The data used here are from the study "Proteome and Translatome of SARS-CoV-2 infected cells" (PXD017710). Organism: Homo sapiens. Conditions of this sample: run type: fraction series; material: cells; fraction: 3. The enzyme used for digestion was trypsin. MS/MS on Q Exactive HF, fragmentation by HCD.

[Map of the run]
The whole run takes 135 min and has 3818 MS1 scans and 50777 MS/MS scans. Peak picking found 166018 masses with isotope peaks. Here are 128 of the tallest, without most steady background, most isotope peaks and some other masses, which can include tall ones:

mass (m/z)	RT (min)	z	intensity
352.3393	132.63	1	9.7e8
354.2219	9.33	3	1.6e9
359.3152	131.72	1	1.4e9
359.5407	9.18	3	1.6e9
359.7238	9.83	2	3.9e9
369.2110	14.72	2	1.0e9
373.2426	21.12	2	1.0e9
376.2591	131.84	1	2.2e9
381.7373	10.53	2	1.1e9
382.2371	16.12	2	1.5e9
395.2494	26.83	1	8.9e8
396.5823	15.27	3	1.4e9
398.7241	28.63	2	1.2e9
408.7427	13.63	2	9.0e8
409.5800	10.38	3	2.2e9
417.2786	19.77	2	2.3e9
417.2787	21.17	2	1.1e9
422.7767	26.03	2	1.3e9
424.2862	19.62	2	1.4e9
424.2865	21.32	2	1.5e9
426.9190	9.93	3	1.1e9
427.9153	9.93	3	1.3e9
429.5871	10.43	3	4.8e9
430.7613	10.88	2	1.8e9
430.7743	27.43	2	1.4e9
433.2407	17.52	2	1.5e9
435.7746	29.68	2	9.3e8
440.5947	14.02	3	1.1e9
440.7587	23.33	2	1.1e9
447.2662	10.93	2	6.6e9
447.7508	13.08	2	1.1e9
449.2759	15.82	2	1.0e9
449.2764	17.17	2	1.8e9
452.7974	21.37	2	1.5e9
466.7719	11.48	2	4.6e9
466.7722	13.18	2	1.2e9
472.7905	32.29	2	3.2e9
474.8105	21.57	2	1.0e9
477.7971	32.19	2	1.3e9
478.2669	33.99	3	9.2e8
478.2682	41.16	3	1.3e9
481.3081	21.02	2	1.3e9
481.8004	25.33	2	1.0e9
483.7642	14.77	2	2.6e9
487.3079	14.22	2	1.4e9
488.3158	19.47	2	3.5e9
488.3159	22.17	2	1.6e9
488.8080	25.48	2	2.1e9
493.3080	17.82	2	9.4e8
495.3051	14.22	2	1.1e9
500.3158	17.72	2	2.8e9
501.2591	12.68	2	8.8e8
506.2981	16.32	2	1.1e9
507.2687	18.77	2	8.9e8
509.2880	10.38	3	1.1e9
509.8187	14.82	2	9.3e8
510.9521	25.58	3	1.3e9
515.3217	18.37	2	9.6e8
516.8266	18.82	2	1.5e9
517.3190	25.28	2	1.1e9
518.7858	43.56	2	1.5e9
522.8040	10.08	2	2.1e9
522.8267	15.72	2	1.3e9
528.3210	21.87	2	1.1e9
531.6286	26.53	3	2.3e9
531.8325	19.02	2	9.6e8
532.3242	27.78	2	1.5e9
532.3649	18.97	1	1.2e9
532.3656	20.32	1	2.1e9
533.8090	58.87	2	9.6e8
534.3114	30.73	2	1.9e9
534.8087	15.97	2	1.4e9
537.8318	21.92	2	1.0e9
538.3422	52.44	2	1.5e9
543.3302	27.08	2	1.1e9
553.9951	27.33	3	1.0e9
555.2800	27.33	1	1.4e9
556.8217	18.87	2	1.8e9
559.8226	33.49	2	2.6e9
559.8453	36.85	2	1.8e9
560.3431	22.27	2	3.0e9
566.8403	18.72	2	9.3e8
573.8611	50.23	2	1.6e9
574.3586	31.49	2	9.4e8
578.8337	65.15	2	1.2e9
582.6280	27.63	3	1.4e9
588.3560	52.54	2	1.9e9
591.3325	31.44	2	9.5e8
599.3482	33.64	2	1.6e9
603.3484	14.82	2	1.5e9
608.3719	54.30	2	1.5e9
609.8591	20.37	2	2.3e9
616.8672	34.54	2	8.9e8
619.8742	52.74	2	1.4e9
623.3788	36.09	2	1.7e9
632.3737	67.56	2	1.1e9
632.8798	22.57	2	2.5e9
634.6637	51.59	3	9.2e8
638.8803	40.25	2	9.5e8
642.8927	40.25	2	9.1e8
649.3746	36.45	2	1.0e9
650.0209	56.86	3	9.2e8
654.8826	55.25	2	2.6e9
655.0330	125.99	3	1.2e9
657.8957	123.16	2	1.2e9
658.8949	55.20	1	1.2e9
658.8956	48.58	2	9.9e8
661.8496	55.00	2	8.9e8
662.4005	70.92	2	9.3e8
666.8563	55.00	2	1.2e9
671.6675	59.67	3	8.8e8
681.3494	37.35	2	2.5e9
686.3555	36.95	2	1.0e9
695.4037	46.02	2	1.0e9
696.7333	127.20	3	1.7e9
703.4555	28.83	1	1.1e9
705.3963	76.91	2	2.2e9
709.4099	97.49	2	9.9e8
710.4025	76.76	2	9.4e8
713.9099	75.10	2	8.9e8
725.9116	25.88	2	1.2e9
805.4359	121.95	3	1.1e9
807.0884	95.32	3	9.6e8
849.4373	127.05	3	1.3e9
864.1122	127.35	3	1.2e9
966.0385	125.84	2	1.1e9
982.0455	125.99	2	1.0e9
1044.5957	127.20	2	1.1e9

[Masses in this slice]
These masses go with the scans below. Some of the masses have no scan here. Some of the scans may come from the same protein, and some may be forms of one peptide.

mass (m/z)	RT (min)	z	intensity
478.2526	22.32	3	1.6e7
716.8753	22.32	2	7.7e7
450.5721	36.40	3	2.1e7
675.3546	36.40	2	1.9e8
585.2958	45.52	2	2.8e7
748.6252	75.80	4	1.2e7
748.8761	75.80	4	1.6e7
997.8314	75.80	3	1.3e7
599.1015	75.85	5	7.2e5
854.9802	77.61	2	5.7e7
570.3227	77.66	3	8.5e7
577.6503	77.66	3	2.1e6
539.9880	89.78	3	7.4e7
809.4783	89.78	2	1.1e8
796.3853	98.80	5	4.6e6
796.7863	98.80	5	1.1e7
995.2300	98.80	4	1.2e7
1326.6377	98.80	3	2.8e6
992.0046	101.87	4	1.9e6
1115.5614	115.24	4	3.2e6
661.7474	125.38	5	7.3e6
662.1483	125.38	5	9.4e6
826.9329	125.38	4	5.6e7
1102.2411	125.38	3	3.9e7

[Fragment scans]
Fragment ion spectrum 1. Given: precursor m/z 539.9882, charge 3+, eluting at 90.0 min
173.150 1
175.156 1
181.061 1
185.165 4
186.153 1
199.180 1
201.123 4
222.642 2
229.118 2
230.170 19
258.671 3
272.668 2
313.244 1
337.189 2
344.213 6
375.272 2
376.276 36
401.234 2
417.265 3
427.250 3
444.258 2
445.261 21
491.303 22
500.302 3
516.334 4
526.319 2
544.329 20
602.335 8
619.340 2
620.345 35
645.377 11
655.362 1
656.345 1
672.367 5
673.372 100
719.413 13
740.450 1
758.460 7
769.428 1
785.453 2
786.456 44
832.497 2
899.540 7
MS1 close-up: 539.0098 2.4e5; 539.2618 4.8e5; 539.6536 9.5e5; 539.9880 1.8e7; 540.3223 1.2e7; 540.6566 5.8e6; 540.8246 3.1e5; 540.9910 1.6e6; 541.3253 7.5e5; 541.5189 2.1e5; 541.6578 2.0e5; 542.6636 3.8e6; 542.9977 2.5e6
Peak annotations: int. TV 201.123; int. VE 229.118; tag ion 230.170; b1+ 344.213; y1+ 376.276; a2+ 417.265; b2-H2O+ 427.250; b2+ 445.261; y2+ 491.303; a3+ 516.334; b3-H2O+ 526.319; b3+ 544.329; y3-H2O+ 602.335; y3+ 620.345; a4+ 645.377; b4-H2O+ 655.362; b4-NH3+ 656.345; b4+ 673.372; y4+ 719.413; a5+ 758.460; b5-NH3+ 769.428; b5+ 786.456; y5+ 832.497; b6+ 899.540
Interpretation: [+229.1629]-NTVELLVEDK[+229.1629], confident, 99%
Source protein: Filamin-B (FLNB, O75369)

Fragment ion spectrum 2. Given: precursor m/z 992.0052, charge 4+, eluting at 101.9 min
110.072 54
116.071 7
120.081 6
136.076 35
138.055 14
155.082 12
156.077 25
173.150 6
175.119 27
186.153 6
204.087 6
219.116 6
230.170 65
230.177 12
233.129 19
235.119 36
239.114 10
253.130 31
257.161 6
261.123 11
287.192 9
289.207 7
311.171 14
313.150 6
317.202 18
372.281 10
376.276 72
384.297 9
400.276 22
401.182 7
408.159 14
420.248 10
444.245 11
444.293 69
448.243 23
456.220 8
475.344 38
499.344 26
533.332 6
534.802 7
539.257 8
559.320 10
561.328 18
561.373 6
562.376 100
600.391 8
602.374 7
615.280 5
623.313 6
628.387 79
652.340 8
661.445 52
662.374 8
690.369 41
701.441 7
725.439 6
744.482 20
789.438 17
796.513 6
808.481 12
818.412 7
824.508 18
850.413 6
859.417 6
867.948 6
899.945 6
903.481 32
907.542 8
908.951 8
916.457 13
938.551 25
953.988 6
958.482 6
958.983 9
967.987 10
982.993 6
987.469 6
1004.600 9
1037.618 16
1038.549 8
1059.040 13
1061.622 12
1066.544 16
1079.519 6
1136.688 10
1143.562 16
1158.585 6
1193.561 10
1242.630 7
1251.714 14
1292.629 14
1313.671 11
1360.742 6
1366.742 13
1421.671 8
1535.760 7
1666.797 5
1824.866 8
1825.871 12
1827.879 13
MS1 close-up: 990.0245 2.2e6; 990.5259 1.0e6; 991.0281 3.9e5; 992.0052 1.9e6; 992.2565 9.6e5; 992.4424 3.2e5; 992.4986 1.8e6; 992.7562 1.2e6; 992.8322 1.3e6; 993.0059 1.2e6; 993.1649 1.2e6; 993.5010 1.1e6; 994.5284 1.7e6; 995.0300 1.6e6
Peak annotations: H immonium 110.072; Y immonium 136.076; int. GP 155.082; tag ion 230.170; int. PY-CO 233.129; int. TH 239.114; int. PY 261.123; b1+ 287.192; int. PVN 311.171; int. PSQ 313.150; a2+ 372.281; y1+ 376.276; b2+ 400.276; int. PYM[+15.9949] 408.159; y2+ 475.344; b3+ 499.344; y7++ 534.802; y3+ 562.376; a4+ 600.391; b4+ 628.387; y4+ 661.445; b5+ 725.439; y5-CH4SO+ 744.482; a6+ 796.513; y5+ 808.481; b6+ 824.508; y6-CH4SO+ 907.542; b16-NH3++ 908.951; b7+ 938.551; b17-H2O++ 958.983; b17++ 967.987; y7-CH4SO+ 1004.600; b8+ 1037.618; b19-H2O++ 1059.040; y8-CH4SO+ 1061.622; y17++ 1066.544; b9+ 1136.688; b10+ 1251.714; b11+ 1366.742
Interpretation: [+229.1629]-GLVEPVNVVDN[+0.9840]GDGTHTVTYTPSQEGPYM[+15.9949]VSVK[+229.1629], probable, 95%
Source protein: Filamin-B (FLNB, O75369)

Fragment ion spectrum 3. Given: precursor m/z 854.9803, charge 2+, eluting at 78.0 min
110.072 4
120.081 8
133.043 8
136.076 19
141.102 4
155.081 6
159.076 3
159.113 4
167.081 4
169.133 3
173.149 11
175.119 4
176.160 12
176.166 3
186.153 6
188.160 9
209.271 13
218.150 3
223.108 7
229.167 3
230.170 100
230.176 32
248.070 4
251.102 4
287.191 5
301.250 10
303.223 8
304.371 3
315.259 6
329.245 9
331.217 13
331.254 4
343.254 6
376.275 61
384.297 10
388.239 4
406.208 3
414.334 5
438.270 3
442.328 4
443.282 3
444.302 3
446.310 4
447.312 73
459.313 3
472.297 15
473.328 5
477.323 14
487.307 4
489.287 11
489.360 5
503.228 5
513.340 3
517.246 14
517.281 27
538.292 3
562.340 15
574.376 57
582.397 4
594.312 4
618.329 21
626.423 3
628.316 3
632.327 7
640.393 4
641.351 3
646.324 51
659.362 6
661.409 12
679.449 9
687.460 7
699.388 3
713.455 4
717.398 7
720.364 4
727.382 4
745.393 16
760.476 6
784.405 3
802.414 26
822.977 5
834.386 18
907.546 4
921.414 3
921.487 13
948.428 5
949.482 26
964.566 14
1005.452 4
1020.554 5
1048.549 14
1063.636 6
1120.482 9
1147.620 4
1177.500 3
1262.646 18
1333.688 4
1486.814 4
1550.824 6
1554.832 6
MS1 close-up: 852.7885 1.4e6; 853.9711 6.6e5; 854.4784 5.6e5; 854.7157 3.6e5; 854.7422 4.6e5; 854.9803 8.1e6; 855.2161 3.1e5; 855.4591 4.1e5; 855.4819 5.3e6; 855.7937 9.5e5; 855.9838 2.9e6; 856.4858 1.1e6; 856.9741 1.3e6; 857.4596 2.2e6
Peak annotations: F immonium 120.081; tag ion 230.170; a1+ 303.223; b1+ 331.217; y1+ 376.275; b2+ 388.239; y2+ 447.312; a3+ 489.287; b3+ 517.281; y3+ 562.340; a4+ 618.329; b4-H2O+ 628.316; b4+ 646.324; y4+ 661.409; a5+ 717.398; b5-H2O+ 727.382; b5+ 745.393; y5+ 760.476; b6-H2O+ 784.405; b6+ 802.414; y6+ 907.546; a7+ 921.487; b7+ 949.482; y7+ 964.566; a8+ 1020.554; b8+ 1048.549; y8+ 1063.636; b9+ 1147.620; b10+ 1262.646; b11+ 1333.688
Interpretation: [+229.1629]-TGEEVGFVVDAK[+229.1629], confident, 99%
Source protein: Filamin-B (FLNB, O75369)

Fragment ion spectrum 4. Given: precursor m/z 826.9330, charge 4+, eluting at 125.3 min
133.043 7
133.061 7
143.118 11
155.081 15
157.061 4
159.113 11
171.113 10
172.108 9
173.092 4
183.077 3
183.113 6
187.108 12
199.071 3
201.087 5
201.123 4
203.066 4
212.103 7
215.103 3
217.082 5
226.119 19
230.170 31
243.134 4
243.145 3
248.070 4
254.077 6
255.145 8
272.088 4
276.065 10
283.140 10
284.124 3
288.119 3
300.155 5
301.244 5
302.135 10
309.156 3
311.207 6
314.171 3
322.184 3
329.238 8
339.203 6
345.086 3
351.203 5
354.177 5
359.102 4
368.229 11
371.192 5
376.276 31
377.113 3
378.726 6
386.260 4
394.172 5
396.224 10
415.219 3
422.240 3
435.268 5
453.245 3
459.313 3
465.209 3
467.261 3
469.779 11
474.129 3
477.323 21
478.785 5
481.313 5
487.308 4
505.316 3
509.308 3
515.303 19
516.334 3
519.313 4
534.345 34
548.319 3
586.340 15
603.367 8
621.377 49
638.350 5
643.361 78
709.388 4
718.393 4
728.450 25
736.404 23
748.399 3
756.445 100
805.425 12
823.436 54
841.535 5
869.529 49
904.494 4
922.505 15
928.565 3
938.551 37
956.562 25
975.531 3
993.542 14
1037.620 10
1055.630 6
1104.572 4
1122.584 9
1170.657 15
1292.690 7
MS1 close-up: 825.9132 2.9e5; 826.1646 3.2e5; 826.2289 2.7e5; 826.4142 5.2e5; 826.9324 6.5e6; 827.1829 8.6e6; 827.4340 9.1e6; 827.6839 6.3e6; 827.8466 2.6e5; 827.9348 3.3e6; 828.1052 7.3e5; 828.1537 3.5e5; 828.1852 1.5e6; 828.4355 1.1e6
Peak annotations: C(cam) immonium 133.043; int. GL-CO 143.118; int. GP 155.081; int. SV-CO 159.113; int. GL 171.113; int. EA-CO 173.092; int. EA-H2O 183.077; int. LS-H2O 183.113; int. SV 187.108; int. SE-H2O 199.071; int. EA 201.087; int. LS 201.123; int. SD 203.066; int. GPG 212.103; int. VD 215.103; int. SE 217.082; int. AGP 226.119; tag ion 230.170; int. LE 243.134; int. C[+57.0215]S 248.070; int. DC[+57.0215] 276.065; int. AGPG 283.140; int. SVD-H2O 284.124; int. SEA 288.119; int. GLE 300.155; a1+ 301.244; int. SVD 302.135; int. LEA 314.171; b1+ 329.238; int. PGAL 339.203; int. C[+57.0215]SE-H2O 359.102; int. EAGL 371.192; y1+ 376.276; int. C[+57.0215]SE 377.113; b2+ 386.260; int. PGALG 396.224; int. LSVD 415.219; y7-NH3++ 453.245; y2-H2O+ 459.313; y2+ 477.323; a3+ 487.308; int. PGALGL 509.308; b3+ 515.303; y3-H2O+ 516.334; y3+ 534.345; b4+ 586.340; y4-H2O+ 603.367; y4+ 621.377; b5+ 643.361; y5-H2O+ 718.393; a6+ 728.450; y5+ 736.404; b6+ 756.445; y6-H2O+ 805.425; y6+ 823.436; a7+ 841.535; b7+ 869.529; y7-H2O+ 904.494; y7+ 922.505; a8+ 928.565; b8-H2O+ 938.551; b8+ 956.562; y8-H2O+ 975.531; y8+ 993.542; b9-H2O+ 1037.620; b9+ 1055.630; y9-H2O+ 1104.572; y9+ 1122.584; b10+ 1170.657; y11+ 1292.690
Interpretation: [+229.1629]-VGEAGLLSVDC[+57.0215]SEAGPGALGLEAVSDSGTK[+229.1629], confident, 99%
Source protein: Filamin-B (FLNB, O75369)

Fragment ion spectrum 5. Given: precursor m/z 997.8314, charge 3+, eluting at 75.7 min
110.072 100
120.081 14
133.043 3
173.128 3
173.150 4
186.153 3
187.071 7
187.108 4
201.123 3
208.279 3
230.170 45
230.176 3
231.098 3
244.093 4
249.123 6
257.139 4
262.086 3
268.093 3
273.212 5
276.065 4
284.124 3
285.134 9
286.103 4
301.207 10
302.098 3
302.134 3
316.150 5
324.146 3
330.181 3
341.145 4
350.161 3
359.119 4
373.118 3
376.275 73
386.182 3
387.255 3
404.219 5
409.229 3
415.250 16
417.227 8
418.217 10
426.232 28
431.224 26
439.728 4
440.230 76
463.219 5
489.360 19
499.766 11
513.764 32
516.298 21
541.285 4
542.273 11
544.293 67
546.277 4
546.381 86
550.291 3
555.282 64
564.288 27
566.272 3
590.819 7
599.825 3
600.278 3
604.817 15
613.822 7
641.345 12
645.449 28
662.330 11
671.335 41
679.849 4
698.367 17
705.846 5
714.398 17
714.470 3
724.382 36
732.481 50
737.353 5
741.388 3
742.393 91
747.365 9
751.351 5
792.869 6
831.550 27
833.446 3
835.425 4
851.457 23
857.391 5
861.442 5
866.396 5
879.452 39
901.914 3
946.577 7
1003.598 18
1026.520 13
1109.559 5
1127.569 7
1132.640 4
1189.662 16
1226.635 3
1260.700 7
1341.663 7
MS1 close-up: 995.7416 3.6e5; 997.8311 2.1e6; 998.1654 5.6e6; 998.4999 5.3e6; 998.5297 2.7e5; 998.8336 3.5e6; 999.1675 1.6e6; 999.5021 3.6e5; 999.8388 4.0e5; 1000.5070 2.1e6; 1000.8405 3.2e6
Peak annotations: H immonium 110.072; F immonium 120.081; C(cam) immonium 133.043; int. TV-CO 173.128; int. GE 187.071; int. VS 187.108; int. TV 201.123; tag ion 230.170; int. TE 231.098; int. NE 244.093; int. FT 249.123; int. HF-CO 257.139; int. C[+57.0215]T 262.086; a1+ 273.212; int. DC[+57.0215] 276.065; int. TEA-H2O 284.124; int. HF 285.134; b1+ 301.207; int. EGD 302.098; int. TEA 302.134; int. TVD 316.150; int. NEP 341.145; int. GEGD 359.119; y1+ 376.275; int. THF 386.182; a2+ 387.255; b2+ 415.250; b6-H2O++ 431.224; b6++ 440.230; int. FTVD 463.219; y2+ 489.360; b7++ 513.764; a3+ 516.298; b3+ 544.293; y3+ 546.381; b8-H2O++ 555.282; b8++ 564.288; b9-H2O++ 604.817; b9++ 613.822; b4+ 641.345; y4+ 645.449; b10-H2O++ 662.330; b10++ 671.335; a5+ 714.398; y5-H2O+ 714.470; b5-H2O+ 724.382; y5+ 732.481; b5+ 742.393; b11++ 751.351; b12-H2O++ 792.869; y6+ 831.550; a6+ 851.457; b13-H2O++ 857.391; b6-H2O+ 861.442; b13++ 866.396; b6+ 879.452; b14++ 901.914; y7+ 946.577; y8+ 1003.598; b7+ 1026.520; b8-H2O+ 1109.559; b8+ 1127.569; y9+ 1132.640; y10+ 1189.662; b9+ 1226.635; y11+ 1260.700; b10+ 1341.663
Interpretation: [+229.1629]-ANEPTHFTVDC[+57.0215]TEAGEGDVSVGIK[+229.1629], confident, 99%
Source protein: Filamin-B (FLNB, O75369)

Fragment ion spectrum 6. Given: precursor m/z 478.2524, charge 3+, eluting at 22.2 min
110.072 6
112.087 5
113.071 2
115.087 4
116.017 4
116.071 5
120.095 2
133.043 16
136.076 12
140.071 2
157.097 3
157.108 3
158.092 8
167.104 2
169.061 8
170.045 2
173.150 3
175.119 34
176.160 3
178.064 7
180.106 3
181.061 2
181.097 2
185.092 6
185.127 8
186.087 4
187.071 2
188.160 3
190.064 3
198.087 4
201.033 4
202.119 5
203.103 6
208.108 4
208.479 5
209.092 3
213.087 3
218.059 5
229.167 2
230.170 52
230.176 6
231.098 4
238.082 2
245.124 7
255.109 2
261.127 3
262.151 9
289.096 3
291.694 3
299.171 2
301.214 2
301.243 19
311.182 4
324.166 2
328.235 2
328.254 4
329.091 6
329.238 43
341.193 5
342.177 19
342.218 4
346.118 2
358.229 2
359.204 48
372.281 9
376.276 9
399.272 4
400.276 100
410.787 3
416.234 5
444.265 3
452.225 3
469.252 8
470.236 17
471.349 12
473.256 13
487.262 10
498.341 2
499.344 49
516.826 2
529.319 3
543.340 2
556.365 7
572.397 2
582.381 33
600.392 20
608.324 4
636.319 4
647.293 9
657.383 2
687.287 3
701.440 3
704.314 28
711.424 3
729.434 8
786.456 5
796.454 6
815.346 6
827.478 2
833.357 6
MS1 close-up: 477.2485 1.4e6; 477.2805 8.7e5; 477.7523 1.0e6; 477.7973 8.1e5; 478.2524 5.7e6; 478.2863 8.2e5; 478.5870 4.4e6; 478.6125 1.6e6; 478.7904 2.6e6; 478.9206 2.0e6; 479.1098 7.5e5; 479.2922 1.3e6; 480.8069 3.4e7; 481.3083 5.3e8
Peak annotations: R-NH3 immonium 112.087; C(cam) immonium 133.043; int. PS-CO 157.097; y1-H2O+ 157.108; y1-NH3+ 158.092; int. EG-H2O 169.061; y1+ 175.119; y3++ 180.106; int. PS 185.092; int. EG 187.071; int. GC[+57.0215]-CO 190.064; int. TE-CO 203.103; int. TE-H2O 213.087; int. GC[+57.0215] 218.059; tag ion 230.170; int. TE 231.098; y2-NH3+ 245.124; y2+ 262.151; int. C[+57.0215]Q 289.096; a1+ 301.243; b1+ 329.238; y3-H2O+ 341.193; y3-NH3+ 342.177; int. GC[+57.0215]Q 346.118; y3+ 359.204; a2+ 372.281; b2+ 400.276; y4-H2O+ 469.252; y4-NH3+ 470.236; a3+ 471.349; y4+ 487.262; b3+ 499.344; a4+ 572.397; b4-H2O+ 582.381; b4+ 600.392; y5+ 647.293; y6-NH3+ 687.287; a5+ 701.440; y6+ 704.314; b5-H2O+ 711.424; b5+ 729.434; b6+ 786.456; y7-H2O+ 815.346; y7+ 833.357
Interpretation: [+229.1629]-VAVTEGC[+57.0215]QPSR, confident, 99%
Source protein: Filamin-B (FLNB, O75369)

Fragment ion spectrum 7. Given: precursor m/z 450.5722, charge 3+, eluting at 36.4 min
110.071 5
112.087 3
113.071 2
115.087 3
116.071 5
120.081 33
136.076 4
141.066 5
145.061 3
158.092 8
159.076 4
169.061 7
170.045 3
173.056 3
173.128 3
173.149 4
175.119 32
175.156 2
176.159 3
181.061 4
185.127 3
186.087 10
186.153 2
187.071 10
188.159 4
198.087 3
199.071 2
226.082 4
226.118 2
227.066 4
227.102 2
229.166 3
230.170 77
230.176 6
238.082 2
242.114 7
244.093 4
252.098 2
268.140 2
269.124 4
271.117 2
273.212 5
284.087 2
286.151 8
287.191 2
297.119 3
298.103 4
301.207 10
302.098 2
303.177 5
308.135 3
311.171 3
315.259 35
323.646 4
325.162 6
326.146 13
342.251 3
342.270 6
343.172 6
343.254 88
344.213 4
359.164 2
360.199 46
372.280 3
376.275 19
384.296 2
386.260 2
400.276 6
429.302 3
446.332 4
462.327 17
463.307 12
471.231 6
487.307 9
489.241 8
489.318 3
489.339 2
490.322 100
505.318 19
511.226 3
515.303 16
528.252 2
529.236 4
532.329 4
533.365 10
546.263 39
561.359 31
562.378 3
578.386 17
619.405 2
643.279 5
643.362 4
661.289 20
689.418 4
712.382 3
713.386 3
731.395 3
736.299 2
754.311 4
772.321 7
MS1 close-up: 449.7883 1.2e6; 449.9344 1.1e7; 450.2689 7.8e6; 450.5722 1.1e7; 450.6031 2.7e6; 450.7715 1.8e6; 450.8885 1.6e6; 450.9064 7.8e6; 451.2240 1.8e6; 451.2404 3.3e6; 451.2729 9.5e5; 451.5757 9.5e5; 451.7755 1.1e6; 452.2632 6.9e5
Peak annotations: R-NH3 immonium 112.087; F immonium 120.081; int. DG-CO 145.061; y1-NH3+ 158.092; int. GE-CO 159.076; int. GE-H2O 169.061; int. DG 173.056; y1+ 175.119; int. GQ 186.087; int. GE 187.071; tag ion 230.170; int. QD 244.093; int. DGE-H2O 284.087; y2-NH3+ 286.151; int. DGE 302.098; y2+ 303.177; a1+ 315.259; y3-NH3+ 343.172; b1+ 343.254; y3+ 360.199; a2+ 462.327; y4-H2O+ 471.231; y4+ 489.241; b2+ 490.322; y5-H2O+ 528.252; y5-NH3+ 529.236; a3+ 533.365; y5+ 546.263; b3+ 561.359; y6-H2O+ 643.279; y6+ 661.289; b4+ 689.418; y7-NH3+ 772.321
Interpretation: [+229.1629]-IFAQDGEGQR, confident, 99%
Source protein: Filamin-B (FLNB, O75369)

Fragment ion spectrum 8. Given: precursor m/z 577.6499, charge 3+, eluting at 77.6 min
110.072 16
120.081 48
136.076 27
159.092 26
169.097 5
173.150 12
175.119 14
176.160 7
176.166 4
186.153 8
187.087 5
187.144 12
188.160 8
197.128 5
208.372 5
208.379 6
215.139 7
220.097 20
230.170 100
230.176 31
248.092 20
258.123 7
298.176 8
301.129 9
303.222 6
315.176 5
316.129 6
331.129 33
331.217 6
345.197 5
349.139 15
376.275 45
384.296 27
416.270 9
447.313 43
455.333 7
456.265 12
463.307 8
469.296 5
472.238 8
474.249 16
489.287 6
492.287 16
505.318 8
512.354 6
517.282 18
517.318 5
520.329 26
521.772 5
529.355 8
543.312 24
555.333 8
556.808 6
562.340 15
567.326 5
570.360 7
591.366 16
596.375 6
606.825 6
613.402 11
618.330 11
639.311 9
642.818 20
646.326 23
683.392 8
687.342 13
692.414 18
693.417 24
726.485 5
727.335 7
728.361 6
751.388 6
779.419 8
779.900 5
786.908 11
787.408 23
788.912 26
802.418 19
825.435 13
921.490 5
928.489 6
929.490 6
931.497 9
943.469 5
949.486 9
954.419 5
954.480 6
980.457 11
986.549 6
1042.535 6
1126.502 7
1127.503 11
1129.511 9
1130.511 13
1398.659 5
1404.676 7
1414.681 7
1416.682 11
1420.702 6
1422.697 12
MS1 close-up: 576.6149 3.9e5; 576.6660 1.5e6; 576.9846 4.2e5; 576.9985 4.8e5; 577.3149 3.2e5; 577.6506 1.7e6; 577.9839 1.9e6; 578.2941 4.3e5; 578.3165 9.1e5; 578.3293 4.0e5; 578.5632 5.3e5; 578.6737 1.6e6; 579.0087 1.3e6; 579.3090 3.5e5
Against scan 3, the neutral mass is about 21.98 Da heavier. Recurring here: that scan's b1+, b3+, b4+, b6+, b7+, y1+ and y2+. Shifted by that mass: scan 3's y4+ to 683.392, y7+ to 986.549.
Peak annotations: F immonium 120.081; tag ion 230.170; a1+ 303.222; b1+ 331.217; y1+ 376.275; y2+ 447.313; y6-H2O++ 456.265; a3+ 489.287; b3+ 517.282; y8++ 543.312; a4+ 618.330; b4+ 646.326; y4+ 683.392; b6+ 802.418; a7+ 921.490; b7+ 949.486; y7+ 986.549
Interpretation: [+229.1629]-TGEEVGFVVDAK[+229.1629], carrying a sodium ion in place of a proton (+21.982 Da) at an undetermined site, probable, 90%
Source protein: Filamin-B (FLNB, O75369)

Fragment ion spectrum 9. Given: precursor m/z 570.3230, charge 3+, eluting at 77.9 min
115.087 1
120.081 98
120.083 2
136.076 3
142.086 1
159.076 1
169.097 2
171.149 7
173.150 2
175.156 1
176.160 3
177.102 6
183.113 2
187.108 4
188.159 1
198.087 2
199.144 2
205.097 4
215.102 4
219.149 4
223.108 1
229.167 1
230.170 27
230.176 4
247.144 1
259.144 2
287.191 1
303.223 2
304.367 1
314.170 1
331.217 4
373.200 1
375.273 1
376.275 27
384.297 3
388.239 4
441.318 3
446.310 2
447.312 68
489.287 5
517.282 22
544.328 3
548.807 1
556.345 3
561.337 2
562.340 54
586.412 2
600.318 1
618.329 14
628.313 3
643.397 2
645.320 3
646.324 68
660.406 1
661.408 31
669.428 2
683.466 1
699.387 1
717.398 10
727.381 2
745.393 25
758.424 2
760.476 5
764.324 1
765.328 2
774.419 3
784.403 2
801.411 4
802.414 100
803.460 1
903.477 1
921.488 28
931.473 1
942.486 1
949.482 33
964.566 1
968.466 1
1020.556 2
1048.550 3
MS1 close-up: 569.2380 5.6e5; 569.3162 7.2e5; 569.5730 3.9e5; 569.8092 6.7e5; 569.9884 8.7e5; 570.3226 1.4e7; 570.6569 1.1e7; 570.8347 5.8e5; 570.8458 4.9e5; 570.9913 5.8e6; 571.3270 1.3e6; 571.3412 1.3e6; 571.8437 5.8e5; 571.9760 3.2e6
Same neutral mass as scan 3, at another charge and at about the same time. Shared peaks include that scan's b7+, b8+, y1+, y2+, y3+, y4+, y5+ and y7+.
Peak annotations: F immonium 120.081; int. VV-CO 171.149; int. GF-CO 177.102; int. VD-CO 187.108; int. VV 199.144; int. GF 205.097; int. VD 215.102; int. FV-CO 219.149; tag ion 230.170; int. FV 247.144; a1+ 303.223; int. VVD 314.170; b1+ 331.217; y1+ 376.275; b2+ 388.239; y2+ 447.312; a3+ 489.287; b3+ 517.282; y3-H2O+ 544.328; y3+ 562.340; a4+ 618.329; b4-H2O+ 628.313; y4-H2O+ 643.397; b4+ 646.324; y4+ 661.408; a5+ 717.398; b5-H2O+ 727.381; b5+ 745.393; y5+ 760.476; a6+ 774.419; b6-H2O+ 784.403; b6+ 802.414; a7+ 921.488; b7-H2O+ 931.473; b7+ 949.482; y7+ 964.566; a8+ 1020.556; b8+ 1048.550
Interpretation: [+229.1629]-TGEEVGFVVDAK[+229.1629], confident, 99%
Source protein: Filamin-B (FLNB, O75369)

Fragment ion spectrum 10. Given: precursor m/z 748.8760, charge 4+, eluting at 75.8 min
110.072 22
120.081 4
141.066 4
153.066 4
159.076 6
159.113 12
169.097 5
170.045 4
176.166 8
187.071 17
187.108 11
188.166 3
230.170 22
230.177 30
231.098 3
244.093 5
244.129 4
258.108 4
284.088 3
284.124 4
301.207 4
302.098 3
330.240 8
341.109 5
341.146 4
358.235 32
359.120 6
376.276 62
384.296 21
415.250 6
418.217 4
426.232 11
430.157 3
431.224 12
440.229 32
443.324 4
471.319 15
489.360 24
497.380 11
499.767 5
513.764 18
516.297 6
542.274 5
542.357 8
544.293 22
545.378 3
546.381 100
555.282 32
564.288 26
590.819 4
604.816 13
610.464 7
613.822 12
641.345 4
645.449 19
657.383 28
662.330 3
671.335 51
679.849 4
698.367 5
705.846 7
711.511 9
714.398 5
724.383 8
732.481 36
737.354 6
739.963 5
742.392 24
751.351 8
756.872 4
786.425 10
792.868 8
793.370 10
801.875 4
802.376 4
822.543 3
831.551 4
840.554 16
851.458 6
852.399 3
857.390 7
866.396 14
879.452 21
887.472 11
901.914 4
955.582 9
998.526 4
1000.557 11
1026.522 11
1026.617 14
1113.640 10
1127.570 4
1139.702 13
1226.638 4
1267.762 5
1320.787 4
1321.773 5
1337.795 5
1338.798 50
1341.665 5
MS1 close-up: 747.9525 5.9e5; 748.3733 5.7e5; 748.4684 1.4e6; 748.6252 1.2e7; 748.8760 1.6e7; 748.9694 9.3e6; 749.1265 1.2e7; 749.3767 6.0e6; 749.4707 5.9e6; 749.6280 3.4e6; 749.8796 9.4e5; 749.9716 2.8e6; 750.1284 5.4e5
Peak annotations: H immonium 110.072; F immonium 120.081; int. GE-CO 159.076; int. VS-CO 159.113; int. VS-H2O 169.097; int. GE 187.071; int. VS 187.108; tag ion 230.170; int. TE 231.098; int. NE 244.093; int. SVG 244.129; int. EAG 258.108; int. EGD-H2O 284.088; b1+ 301.207; int. EGD 302.098; int. NEP 341.146; y5-NH3++ 358.235; int. GEGD 359.120; y1+ 376.276; b2+ 415.250; b6-H2O++ 431.224; b6++ 440.229; y2+ 489.360; b7++ 513.764; a3+ 516.297; b3+ 544.293; y3+ 546.381; b8-H2O++ 555.282; b8++ 564.288; b9-H2O++ 604.816; b9++ 613.822; b4+ 641.345; y4+ 645.449; b10-H2O++ 662.330; b10++ 671.335; a5+ 714.398; b5-H2O+ 724.383; y5+ 732.481; b5+ 742.392; b11++ 751.351; b12-H2O++ 792.868; b12-H2O++ M+1 793.370; b12++ 801.875; b12++ M+1 802.376; y6+ 831.551; a6+ 851.458; b13-H2O++ 857.390; b13++ 866.396; b6+ 879.452; b14++ 901.914; a7+ 998.526; b7+ 1026.522; b8+ 1127.570; b9+ 1226.638; b10+ 1341.665
Interpretation: [+229.1629]-ANEPTHFTVDC[+57.0215]TEAGEGDVSVGIK[+229.1629] picked at isotope +1, confident, 99%
Source protein: Filamin-B (FLNB, O75369)

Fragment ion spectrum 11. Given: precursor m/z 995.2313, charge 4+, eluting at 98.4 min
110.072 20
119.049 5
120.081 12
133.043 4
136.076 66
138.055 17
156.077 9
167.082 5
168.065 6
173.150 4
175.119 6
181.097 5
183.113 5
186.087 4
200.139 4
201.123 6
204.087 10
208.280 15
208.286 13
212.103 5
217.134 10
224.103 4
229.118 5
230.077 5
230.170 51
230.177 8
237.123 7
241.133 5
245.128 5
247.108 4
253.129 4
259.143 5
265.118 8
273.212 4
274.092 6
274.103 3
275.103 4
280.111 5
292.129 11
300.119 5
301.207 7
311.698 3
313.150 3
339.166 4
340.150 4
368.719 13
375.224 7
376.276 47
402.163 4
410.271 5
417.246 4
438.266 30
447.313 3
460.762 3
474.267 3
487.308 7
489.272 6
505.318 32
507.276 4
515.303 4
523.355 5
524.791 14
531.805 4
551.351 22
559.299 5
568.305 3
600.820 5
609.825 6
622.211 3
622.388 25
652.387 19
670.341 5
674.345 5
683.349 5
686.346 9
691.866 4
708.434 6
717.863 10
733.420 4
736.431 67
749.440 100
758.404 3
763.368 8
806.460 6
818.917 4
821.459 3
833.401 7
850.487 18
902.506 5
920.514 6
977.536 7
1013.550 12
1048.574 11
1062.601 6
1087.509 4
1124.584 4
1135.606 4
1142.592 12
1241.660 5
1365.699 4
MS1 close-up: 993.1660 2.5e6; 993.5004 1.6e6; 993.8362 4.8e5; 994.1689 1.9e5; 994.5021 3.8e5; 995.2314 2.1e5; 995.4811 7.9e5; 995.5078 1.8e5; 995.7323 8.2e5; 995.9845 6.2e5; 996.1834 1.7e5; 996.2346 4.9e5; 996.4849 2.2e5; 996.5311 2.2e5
Peak annotations: H immonium 110.072; F immonium 120.081; C(cam) immonium 133.043; Y immonium 136.076; int. VT-H2O 183.113; int. AN 186.087; int. VT 201.123; int. NP 212.103; int. PF-CO 217.134; int. VE 229.118; int. DN 230.077; tag ion 230.170; int. TY-CO 237.123; int. PF 245.128; int. TY-H2O 247.108; int. TY 265.118; a1+ 273.212; int. DGT 274.103; int. YQ 292.129; b1+ 301.207; b4++ 311.698; int. PSGA 313.150; b5++ 368.719; y4++ 375.224; y1+ 376.276; int. TDNA 402.163; a2+ 410.271; b6++ 417.246; b2+ 438.266; b7++ 460.762; y2-H2O+ 487.308; b8++ 489.272; y2+ 505.318; y6++ 507.276; a3+ 523.355; b9++ 524.791; b3+ 551.351; b10-H2O++ 559.299; b10++ 568.305; b11-H2O++ 609.825; b4+ 622.388; y3+ 652.387; b12-H2O++ 674.345; b12++ 683.349; a5+ 708.434; b5+ 736.431; y4+ 749.440; b13++ 763.368; y5+ 850.487; b7-H2O+ 902.506; b7+ 920.514; b8+ 977.536; y6+ 1013.550; b9+ 1048.574; y7-H2O+ 1124.584; b10+ 1135.606; y7+ 1142.592; y8+ 1241.660; b12+ 1365.699
Interpretation: [+229.1629]-AHIANPSGASTEC[+57.0215]FVTDNADGTYQVEYTPFEK[+229.1629], confident, 99%
Source protein: Filamin-B (FLNB, O75369)

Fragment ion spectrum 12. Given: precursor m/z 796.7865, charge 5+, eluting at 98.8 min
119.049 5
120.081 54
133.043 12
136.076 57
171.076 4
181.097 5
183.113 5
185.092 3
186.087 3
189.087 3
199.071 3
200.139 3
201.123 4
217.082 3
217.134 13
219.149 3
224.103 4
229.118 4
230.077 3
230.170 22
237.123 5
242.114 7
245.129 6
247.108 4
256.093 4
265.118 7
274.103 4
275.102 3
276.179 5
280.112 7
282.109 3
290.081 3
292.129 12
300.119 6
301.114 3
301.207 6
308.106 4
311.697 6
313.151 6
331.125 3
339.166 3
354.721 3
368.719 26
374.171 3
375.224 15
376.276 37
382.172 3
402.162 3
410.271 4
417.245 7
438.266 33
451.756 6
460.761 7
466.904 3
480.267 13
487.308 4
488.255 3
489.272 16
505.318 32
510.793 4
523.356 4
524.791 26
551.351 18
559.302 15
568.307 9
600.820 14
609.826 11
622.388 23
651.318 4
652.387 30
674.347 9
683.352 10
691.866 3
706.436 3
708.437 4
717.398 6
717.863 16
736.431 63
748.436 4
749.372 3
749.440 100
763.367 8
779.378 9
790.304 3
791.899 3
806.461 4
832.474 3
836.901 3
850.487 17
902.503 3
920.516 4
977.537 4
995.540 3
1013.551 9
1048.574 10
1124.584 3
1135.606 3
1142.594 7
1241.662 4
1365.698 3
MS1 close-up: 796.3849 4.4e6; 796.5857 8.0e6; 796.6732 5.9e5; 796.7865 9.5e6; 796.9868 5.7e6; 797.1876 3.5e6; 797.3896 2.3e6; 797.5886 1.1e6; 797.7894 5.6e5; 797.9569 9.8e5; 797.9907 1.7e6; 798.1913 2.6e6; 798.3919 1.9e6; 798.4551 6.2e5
Peak annotations: F immonium 120.081; C(cam) immonium 133.043; Y immonium 136.076; int. ST-H2O 171.076; int. VT-H2O 183.113; int. PS 185.092; int. AN 186.087; int. ST 189.087; int. TD-H2O 199.071; int. VT 201.123; int. TD 217.082; int. PF-CO 217.134; int. PSG-H2O 224.103; int. VE 229.118; int. DN 230.077; tag ion 230.170; int. TY-CO 237.123; int. PSG 242.114; int. PF 245.129; int. TY-H2O 247.108; int. DGT-H2O 256.093; int. TY 265.118; int. DGT 274.103; b3++ 276.179; int. C[+57.0215]F-CO 280.112; int. EC[+57.0215] 290.081; int. YQ 292.129; int. DNA 301.114; b1+ 301.207; int. C[+57.0215]F 308.106; b4++ 311.697; int. PSGA 313.151; int. TDN 331.125; b5++ 368.719; int. PFE 374.171; y4++ 375.224; y1+ 376.276; int. TDNA 402.162; a2+ 410.271; b6++ 417.245; b2+ 438.266; b7-H2O++ 451.756; b7++ 460.761; b8-H2O++ 480.267; y2-H2O+ 487.308; b8++ 489.272; y2+ 505.318; a3+ 523.356; b9++ 524.791; b3+ 551.351; b10-H2O++ 559.302; b10++ 568.307; b11-H2O++ 609.826; b4+ 622.388; y3+ 652.387; b12-H2O++ 674.347; b12++ 683.352; a5+ 708.437; b5+ 736.431; y4+ 749.440; b13++ 763.367; y5-H2O+ 832.474; b14++ 836.901; y5+ 850.487; b7-H2O+ 902.503; b7+ 920.516; b8+ 977.537; y6-H2O+ 995.540; y6+ 1013.551; b9+ 1048.574; y7-H2O+ 1124.584; b10+ 1135.606; y7+ 1142.594; y8+ 1241.662; b12+ 1365.698
Interpretation: [+229.1629]-AHIANPSGASTEC[+57.0215]FVTDNADGTYQVEYTPFEK[+229.1629] picked at isotope +2, confident, 98%
Source protein: Filamin-B (FLNB, O75369)

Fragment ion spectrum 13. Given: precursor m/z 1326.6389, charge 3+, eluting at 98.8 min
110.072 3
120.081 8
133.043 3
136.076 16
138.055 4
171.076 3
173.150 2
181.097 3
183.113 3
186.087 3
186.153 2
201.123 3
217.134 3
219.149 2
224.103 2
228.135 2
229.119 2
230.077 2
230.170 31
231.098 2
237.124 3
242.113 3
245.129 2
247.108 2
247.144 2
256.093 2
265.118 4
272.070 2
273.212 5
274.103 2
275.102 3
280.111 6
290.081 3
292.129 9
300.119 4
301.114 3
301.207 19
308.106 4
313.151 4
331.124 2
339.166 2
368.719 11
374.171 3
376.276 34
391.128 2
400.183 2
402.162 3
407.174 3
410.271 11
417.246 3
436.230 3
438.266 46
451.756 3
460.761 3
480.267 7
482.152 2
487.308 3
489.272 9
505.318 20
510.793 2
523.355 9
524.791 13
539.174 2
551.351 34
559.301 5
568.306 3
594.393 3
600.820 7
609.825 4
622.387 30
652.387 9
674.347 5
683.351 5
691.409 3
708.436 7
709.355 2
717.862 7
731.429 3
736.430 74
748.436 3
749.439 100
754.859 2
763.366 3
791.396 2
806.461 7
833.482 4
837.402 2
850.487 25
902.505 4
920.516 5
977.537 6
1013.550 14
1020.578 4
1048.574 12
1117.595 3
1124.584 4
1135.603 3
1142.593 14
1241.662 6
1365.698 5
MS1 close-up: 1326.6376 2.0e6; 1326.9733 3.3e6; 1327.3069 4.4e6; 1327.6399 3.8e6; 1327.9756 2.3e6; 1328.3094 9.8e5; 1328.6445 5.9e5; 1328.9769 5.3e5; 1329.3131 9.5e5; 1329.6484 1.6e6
The same neutral mass as scan 11, in a different charge state and at about the same time. Shared peaks include scan 11's y1+, y2+, y3+, y4+, y5+, y6+, y7+ and y8+.
Peak annotations: H immonium 110.072; F immonium 120.081; C(cam) immonium 133.043; Y immonium 136.076; int. VT-H2O 183.113; int. AN 186.087; int. VT 201.123; int. PF-CO 217.134; int. FV-CO 219.149; int. PSG-H2O 224.103; int. QV 228.135; int. VE 229.119; int. DN 230.077; tag ion 230.170; int. TE 231.098; int. TY-CO 237.124; int. PSG 242.113; int. PF 245.129; int. TY-H2O 247.108; int. FV 247.144; int. DGT-H2O 256.093; int. TY 265.118; int. EC[+57.0215]-H2O 272.070; a1+ 273.212; int. DGT 274.103; int. C[+57.0215]F-CO 280.111; int. EC[+57.0215] 290.081; int. YQ 292.129; int. DNA 301.114; b1+ 301.207; int. C[+57.0215]F 308.106; int. PSGA 313.151; int. TDN 331.124; b5++ 368.719; int. PFE 374.171; y1+ 376.276; int. TEC[+57.0215] 391.128; int. PSGAS 400.183; int. TDNA 402.162; int. C[+57.0215]FV 407.174; a2+ 410.271; b6++ 417.246; int. HIAN 436.230; b2+ 438.266; b7-H2O++ 451.756; b7++ 460.761; b8-H2O++ 480.267; y2-H2O+ 487.308; b8++ 489.272; y2+ 505.318; a3+ 523.355; b9++ 524.791; b3+ 551.351; b10-H2O++ 559.301; b10++ 568.306; a4+ 594.393; b11-H2O++ 609.825; b4+ 622.387; y3+ 652.387; b12-H2O++ 674.347; b12++ 683.351; a5+ 708.436; y4-H2O+ 731.429; b5+ 736.430; y4+ 749.439; b13-NH3++ 754.859; b13++ 763.366; b6+ 833.482; y5+ 850.487; b7-H2O+ 902.505; b7+ 920.516; b8+ 977.537; y6+ 1013.550; a9+ 1020.578; b9+ 1048.574; b10-H2O+ 1117.595; y7-H2O+ 1124.584; b10+ 1135.603; y7+ 1142.593; y8+ 1241.662; b12+ 1365.698
Interpretation: [+229.1629]-AHIANPSGASTEC[+57.0215]FVTDNADGTYQVEYTPFEK[+229.1629], confident, 99%
Source protein: Filamin-B (FLNB, O75369)

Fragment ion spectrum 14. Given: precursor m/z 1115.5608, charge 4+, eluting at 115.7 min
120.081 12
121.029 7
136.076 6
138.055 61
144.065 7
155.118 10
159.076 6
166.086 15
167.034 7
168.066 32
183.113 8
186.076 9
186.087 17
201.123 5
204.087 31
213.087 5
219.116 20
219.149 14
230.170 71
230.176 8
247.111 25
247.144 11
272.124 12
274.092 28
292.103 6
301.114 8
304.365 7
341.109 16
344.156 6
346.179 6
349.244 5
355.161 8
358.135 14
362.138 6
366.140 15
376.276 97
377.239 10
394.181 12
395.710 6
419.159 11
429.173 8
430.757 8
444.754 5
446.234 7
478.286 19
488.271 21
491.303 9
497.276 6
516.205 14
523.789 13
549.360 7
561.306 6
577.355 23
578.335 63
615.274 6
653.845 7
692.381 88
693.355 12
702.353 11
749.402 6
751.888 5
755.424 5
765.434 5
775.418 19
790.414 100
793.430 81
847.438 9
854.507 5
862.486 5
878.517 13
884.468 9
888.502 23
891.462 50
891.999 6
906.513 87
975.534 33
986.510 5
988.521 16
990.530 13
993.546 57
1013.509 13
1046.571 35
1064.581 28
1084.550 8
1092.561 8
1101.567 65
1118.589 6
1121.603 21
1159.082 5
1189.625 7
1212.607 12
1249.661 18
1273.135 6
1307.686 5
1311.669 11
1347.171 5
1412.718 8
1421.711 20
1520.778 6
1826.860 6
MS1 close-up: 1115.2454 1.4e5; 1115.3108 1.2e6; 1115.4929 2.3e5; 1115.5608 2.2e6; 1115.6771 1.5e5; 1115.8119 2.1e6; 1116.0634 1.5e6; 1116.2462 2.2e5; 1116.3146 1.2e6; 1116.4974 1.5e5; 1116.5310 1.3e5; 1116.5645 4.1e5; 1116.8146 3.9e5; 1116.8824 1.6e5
Peak annotations: F immonium 120.081; int. SA 159.076; int. TV-H2O 183.113; int. GQ 186.087; int. TV 201.123; int. DP 213.087; int. VM[+15.9949]-CO 219.116; int. VF-CO 219.149; tag ion 230.170; int. VM[+15.9949] 247.111; int. VF 247.144; int. GDV 272.124; int. QGD 301.114; int. SAGQ 344.156; int. VM[+15.9949]V 346.179; a1+ 349.244; int. GQGD 358.135; int. DVM[+15.9949] 362.138; y1+ 376.276; b1+ 377.239; int. M[+15.9949]VF 394.181; y5++ 395.710; int. GDVM[+15.9949] 419.159; y6++ 446.234; b2+ 478.286; y2+ 491.303; a3+ 549.360; y3-NH3+ 561.306; b3+ 577.355; y3+ 578.335; b4+ 692.381; y4+ 693.355; int. PEGNK[+229.1629] 755.424; a5+ 765.434; b5-H2O+ 775.418; y5+ 790.414; b5+ 793.430; a6+ 878.517; int. PEGNK[+229.1629]E 884.468; b6-H2O+ 888.502; y6+ 891.462; b6+ 906.513; b7-H2O+ 975.534; y14++ 988.521; y7+ 990.530; b7+ 993.546; b8-H2O+ 1046.571; b8+ 1064.581; y16-H2O++ 1092.561; y16++ 1101.567; y8+ 1118.589; b9+ 1121.603; y17++ 1159.082; y9+ 1189.625; b10+ 1249.661; y19++ 1273.135; b12+ 1421.711; b13+ 1520.778
Interpretation: [+229.1629]-FTVDTISAGQGDVM[+15.9949]VFVEDPEGNK[+229.1629]EEAQVTPDSDK[+229.1629] picked at isotope +1, confident, 99%
Source protein: Filamin-B (FLNB, O75369)

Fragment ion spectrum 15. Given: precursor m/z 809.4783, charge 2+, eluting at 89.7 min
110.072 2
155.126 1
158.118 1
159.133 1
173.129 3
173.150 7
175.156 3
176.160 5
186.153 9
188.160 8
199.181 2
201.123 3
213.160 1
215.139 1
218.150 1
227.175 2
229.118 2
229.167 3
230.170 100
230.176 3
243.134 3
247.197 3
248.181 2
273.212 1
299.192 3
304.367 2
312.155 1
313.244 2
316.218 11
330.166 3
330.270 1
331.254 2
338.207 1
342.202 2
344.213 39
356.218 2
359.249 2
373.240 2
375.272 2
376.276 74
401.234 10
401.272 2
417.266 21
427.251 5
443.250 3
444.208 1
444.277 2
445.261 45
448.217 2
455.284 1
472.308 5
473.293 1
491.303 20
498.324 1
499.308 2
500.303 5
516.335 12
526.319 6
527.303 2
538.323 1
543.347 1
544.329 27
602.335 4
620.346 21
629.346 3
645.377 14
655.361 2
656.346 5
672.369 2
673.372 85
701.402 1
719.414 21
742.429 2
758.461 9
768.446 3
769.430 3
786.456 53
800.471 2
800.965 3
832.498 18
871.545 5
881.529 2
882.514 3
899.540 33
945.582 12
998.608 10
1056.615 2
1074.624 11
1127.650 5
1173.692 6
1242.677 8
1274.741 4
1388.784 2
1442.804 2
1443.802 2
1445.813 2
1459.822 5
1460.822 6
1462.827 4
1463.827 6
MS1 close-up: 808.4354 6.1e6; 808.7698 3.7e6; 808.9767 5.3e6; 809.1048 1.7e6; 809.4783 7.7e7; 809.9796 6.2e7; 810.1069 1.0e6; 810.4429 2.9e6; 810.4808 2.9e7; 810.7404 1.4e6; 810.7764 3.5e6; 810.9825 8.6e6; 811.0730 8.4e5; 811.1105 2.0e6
The same neutral mass as scan 1, in a different charge state and at about the same time. Shared peaks include that scan's b4+, b5+, b6+, y1+, y2+, y3+, y4+ and y5+.
Peak annotations: int. TV-CO 173.129; int. LL-CO 199.181; int. TV 201.123; int. LV 213.160; int. EL-CO 215.139; int. LL 227.175; int. VE 229.118; tag ion 230.170; int. EL 243.134; int. TVE-H2O 312.155; a1+ 316.218; int. TVE 330.166; int. ELL-H2O 338.207; int. VEL 342.202; b1+ 344.213; int. ELL 356.218; y1-NH3+ 359.249; y1+ 376.276; a2+ 417.266; b2-H2O+ 427.251; int. TVEL 443.250; b2+ 445.261; int. VELL 455.284; y6++ 473.293; y2+ 491.303; a3+ 516.335; b3-H2O+ 526.319; b3-NH3+ 527.303; b3+ 544.329; y3-H2O+ 602.335; y3+ 620.346; a4+ 645.377; b4-H2O+ 655.361; b4-NH3+ 656.346; b4+ 673.372; y4-H2O+ 701.402; y4+ 719.414; a5+ 758.461; b5-H2O+ 768.446; b5-NH3+ 769.430; b5+ 786.456; parent-H2O++ 800.471; parent-NH3++ 800.965; y5+ 832.498; a6+ 871.545; b6-H2O+ 881.529; b6-NH3+ 882.514; b6+ 899.540; y6+ 945.582; b7+ 998.608; y7-H2O+ 1056.615; y7+ 1074.624; b8+ 1127.650; y8+ 1173.692; b9+ 1242.677; y9+ 1274.741
Interpretation: [+229.1629]-NTVELLVEDK[+229.1629], confident, 99%
Source protein: Filamin-B (FLNB, O75369)

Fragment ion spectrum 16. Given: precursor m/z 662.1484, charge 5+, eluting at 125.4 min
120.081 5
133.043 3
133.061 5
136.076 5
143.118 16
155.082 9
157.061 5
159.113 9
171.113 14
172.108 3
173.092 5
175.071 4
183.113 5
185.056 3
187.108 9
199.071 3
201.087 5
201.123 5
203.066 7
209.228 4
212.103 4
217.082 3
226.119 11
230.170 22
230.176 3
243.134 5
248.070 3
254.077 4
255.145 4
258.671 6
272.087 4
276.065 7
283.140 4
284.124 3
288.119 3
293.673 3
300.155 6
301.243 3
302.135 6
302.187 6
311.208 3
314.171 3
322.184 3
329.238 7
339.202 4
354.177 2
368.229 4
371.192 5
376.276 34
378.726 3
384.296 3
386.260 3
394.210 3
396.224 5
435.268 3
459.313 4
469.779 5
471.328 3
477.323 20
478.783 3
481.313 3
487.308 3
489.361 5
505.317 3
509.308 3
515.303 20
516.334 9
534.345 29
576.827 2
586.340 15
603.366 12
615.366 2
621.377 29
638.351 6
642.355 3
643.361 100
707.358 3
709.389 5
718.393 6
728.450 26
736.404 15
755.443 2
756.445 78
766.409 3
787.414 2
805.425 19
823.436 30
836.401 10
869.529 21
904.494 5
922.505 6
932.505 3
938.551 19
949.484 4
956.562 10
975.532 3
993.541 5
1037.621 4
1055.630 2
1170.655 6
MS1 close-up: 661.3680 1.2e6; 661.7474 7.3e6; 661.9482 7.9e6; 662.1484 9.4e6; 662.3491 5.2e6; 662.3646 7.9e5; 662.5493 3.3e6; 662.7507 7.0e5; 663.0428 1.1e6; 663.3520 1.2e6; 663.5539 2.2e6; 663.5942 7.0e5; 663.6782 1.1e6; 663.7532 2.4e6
Peak annotations: C(cam) immonium 133.043; int. GL-CO 143.118; int. GP 155.082; int. SV-CO 159.113; int. GL 171.113; int. EA-CO 173.092; int. SD-CO 175.071; int. LS-H2O 183.113; int. SD-H2O 185.056; int. SV 187.108; int. SE-H2O 199.071; int. EA 201.087; int. LS 201.123; int. SD 203.066; int. GPG 212.103; int. SE 217.082; int. AGP 226.119; tag ion 230.170; int. LE 243.134; int. C[+57.0215]S 248.070; y3-H2O++ 258.671; int. DC[+57.0215] 276.065; int. AGPG 283.140; int. SVD-H2O 284.124; int. SEA 288.119; int. GLE 300.155; a1+ 301.243; int. SVD 302.135; y4-H2O++ 302.187; int. LEA 314.171; b1+ 329.238; int. PGAL 339.202; int. EAGL 371.192; y1+ 376.276; b2+ 386.260; int. PGALG 396.224; y2-H2O+ 459.313; y2+ 477.323; a3+ 487.308; int. PGALGL 509.308; b3+ 515.303; y3-H2O+ 516.334; y3+ 534.345; b4+ 586.340; y4-H2O+ 603.366; a5+ 615.366; y4+ 621.377; b5+ 643.361; y5-H2O+ 718.393; a6+ 728.450; y5+ 736.404; b6+ 756.445; y6-H2O+ 805.425; y6+ 823.436; b7+ 869.529; y7-H2O+ 904.494; y7+ 922.505; b8-H2O+ 938.551; b8+ 956.562; y8-H2O+ 975.532; y8+ 993.541; b9-H2O+ 1037.621; b9+ 1055.630; b10+ 1170.655
Interpretation: [+229.1629]-VGEAGLLSVDC[+57.0215]SEAGPGALGLEAVSDSGTK[+229.1629] picked at isotope +2, confident, 99%
Source protein: Filamin-B (FLNB, O75369)

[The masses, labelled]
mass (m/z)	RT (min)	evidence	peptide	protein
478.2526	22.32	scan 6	[+229.1629]-VAVTEGC[+57.0215]QPSR	FLNB
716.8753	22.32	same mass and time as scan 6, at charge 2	[+229.1629]-VAVTEGC[+57.0215]QPSR	FLNB
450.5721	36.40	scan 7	[+229.1629]-IFAQDGEGQR	FLNB
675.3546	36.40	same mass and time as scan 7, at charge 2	[+229.1629]-IFAQDGEGQR	FLNB
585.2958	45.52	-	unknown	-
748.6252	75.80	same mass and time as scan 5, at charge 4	[+229.1629]-ANEPTHFTVDC[+57.0215]TEAGEGDVSVGIK[+229.1629]	FLNB
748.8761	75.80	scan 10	[+229.1629]-ANEPTHFTVDC[+57.0215]TEAGEGDVSVGIK[+229.1629] picked at isotope +1	FLNB
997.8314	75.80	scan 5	[+229.1629]-ANEPTHFTVDC[+57.0215]TEAGEGDVSVGIK[+229.1629]	FLNB
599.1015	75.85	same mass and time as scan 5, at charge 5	[+229.1629]-ANEPTHFTVDC[+57.0215]TEAGEGDVSVGIK[+229.1629]	FLNB
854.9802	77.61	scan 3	[+229.1629]-TGEEVGFVVDAK[+229.1629]	FLNB
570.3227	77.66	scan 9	[+229.1629]-TGEEVGFVVDAK[+229.1629]	FLNB
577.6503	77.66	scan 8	[+229.1629]-TGEEVGFVVDAK[+229.1629] with a sodium ion in place of a proton (+21.982 Da) (unlocalised)	FLNB
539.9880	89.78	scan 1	[+229.1629]-NTVELLVEDK[+229.1629]	FLNB
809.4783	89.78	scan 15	[+229.1629]-NTVELLVEDK[+229.1629]	FLNB
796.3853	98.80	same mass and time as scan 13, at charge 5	[+229.1629]-AHIANPSGASTEC[+57.0215]FVTDNADGTYQVEYTPFEK[+229.1629]	FLNB
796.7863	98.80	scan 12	[+229.1629]-AHIANPSGASTEC[+57.0215]FVTDNADGTYQVEYTPFEK[+229.1629] picked at isotope +2	FLNB
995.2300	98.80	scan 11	[+229.1629]-AHIANPSGASTEC[+57.0215]FVTDNADGTYQVEYTPFEK[+229.1629]	FLNB
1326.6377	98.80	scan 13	[+229.1629]-AHIANPSGASTEC[+57.0215]FVTDNADGTYQVEYTPFEK[+229.1629]	FLNB
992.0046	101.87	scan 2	[+229.1629]-GLVEPVNVVDN[+0.9840]GDGTHTVTYTPSQEGPYM[+15.9949]VSVK[+229.1629]	FLNB
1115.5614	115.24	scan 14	[+229.1629]-FTVDTISAGQGDVM[+15.9949]VFVEDPEGNK[+229.1629]EEAQVTPDSDK[+229.1629] picked at isotope +1	FLNB
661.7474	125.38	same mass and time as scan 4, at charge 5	[+229.1629]-VGEAGLLSVDC[+57.0215]SEAGPGALGLEAVSDSGTK[+229.1629]	FLNB
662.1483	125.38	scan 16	[+229.1629]-VGEAGLLSVDC[+57.0215]SEAGPGALGLEAVSDSGTK[+229.1629] picked at isotope +2	FLNB
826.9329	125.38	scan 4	[+229.1629]-VGEAGLLSVDC[+57.0215]SEAGPGALGLEAVSDSGTK[+229.1629]	FLNB
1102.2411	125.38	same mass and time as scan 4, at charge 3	[+229.1629]-VGEAGLLSVDC[+57.0215]SEAGPGALGLEAVSDSGTK[+229.1629]	FLNB

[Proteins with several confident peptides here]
- Scans 1, 2, 3, 4, 5, 6, 7, 8, 9, 10, 11, 12, 13, 14, 15 and 16: 9 peptides of Filamin-B (FLNB, O75369). These scans cover residues 277-311, 400-409, 682-691, 759-782, 1148-1177, 1268-1299, 1320-1330, 1464-1496 and 1630-1641 of its 2602 residues.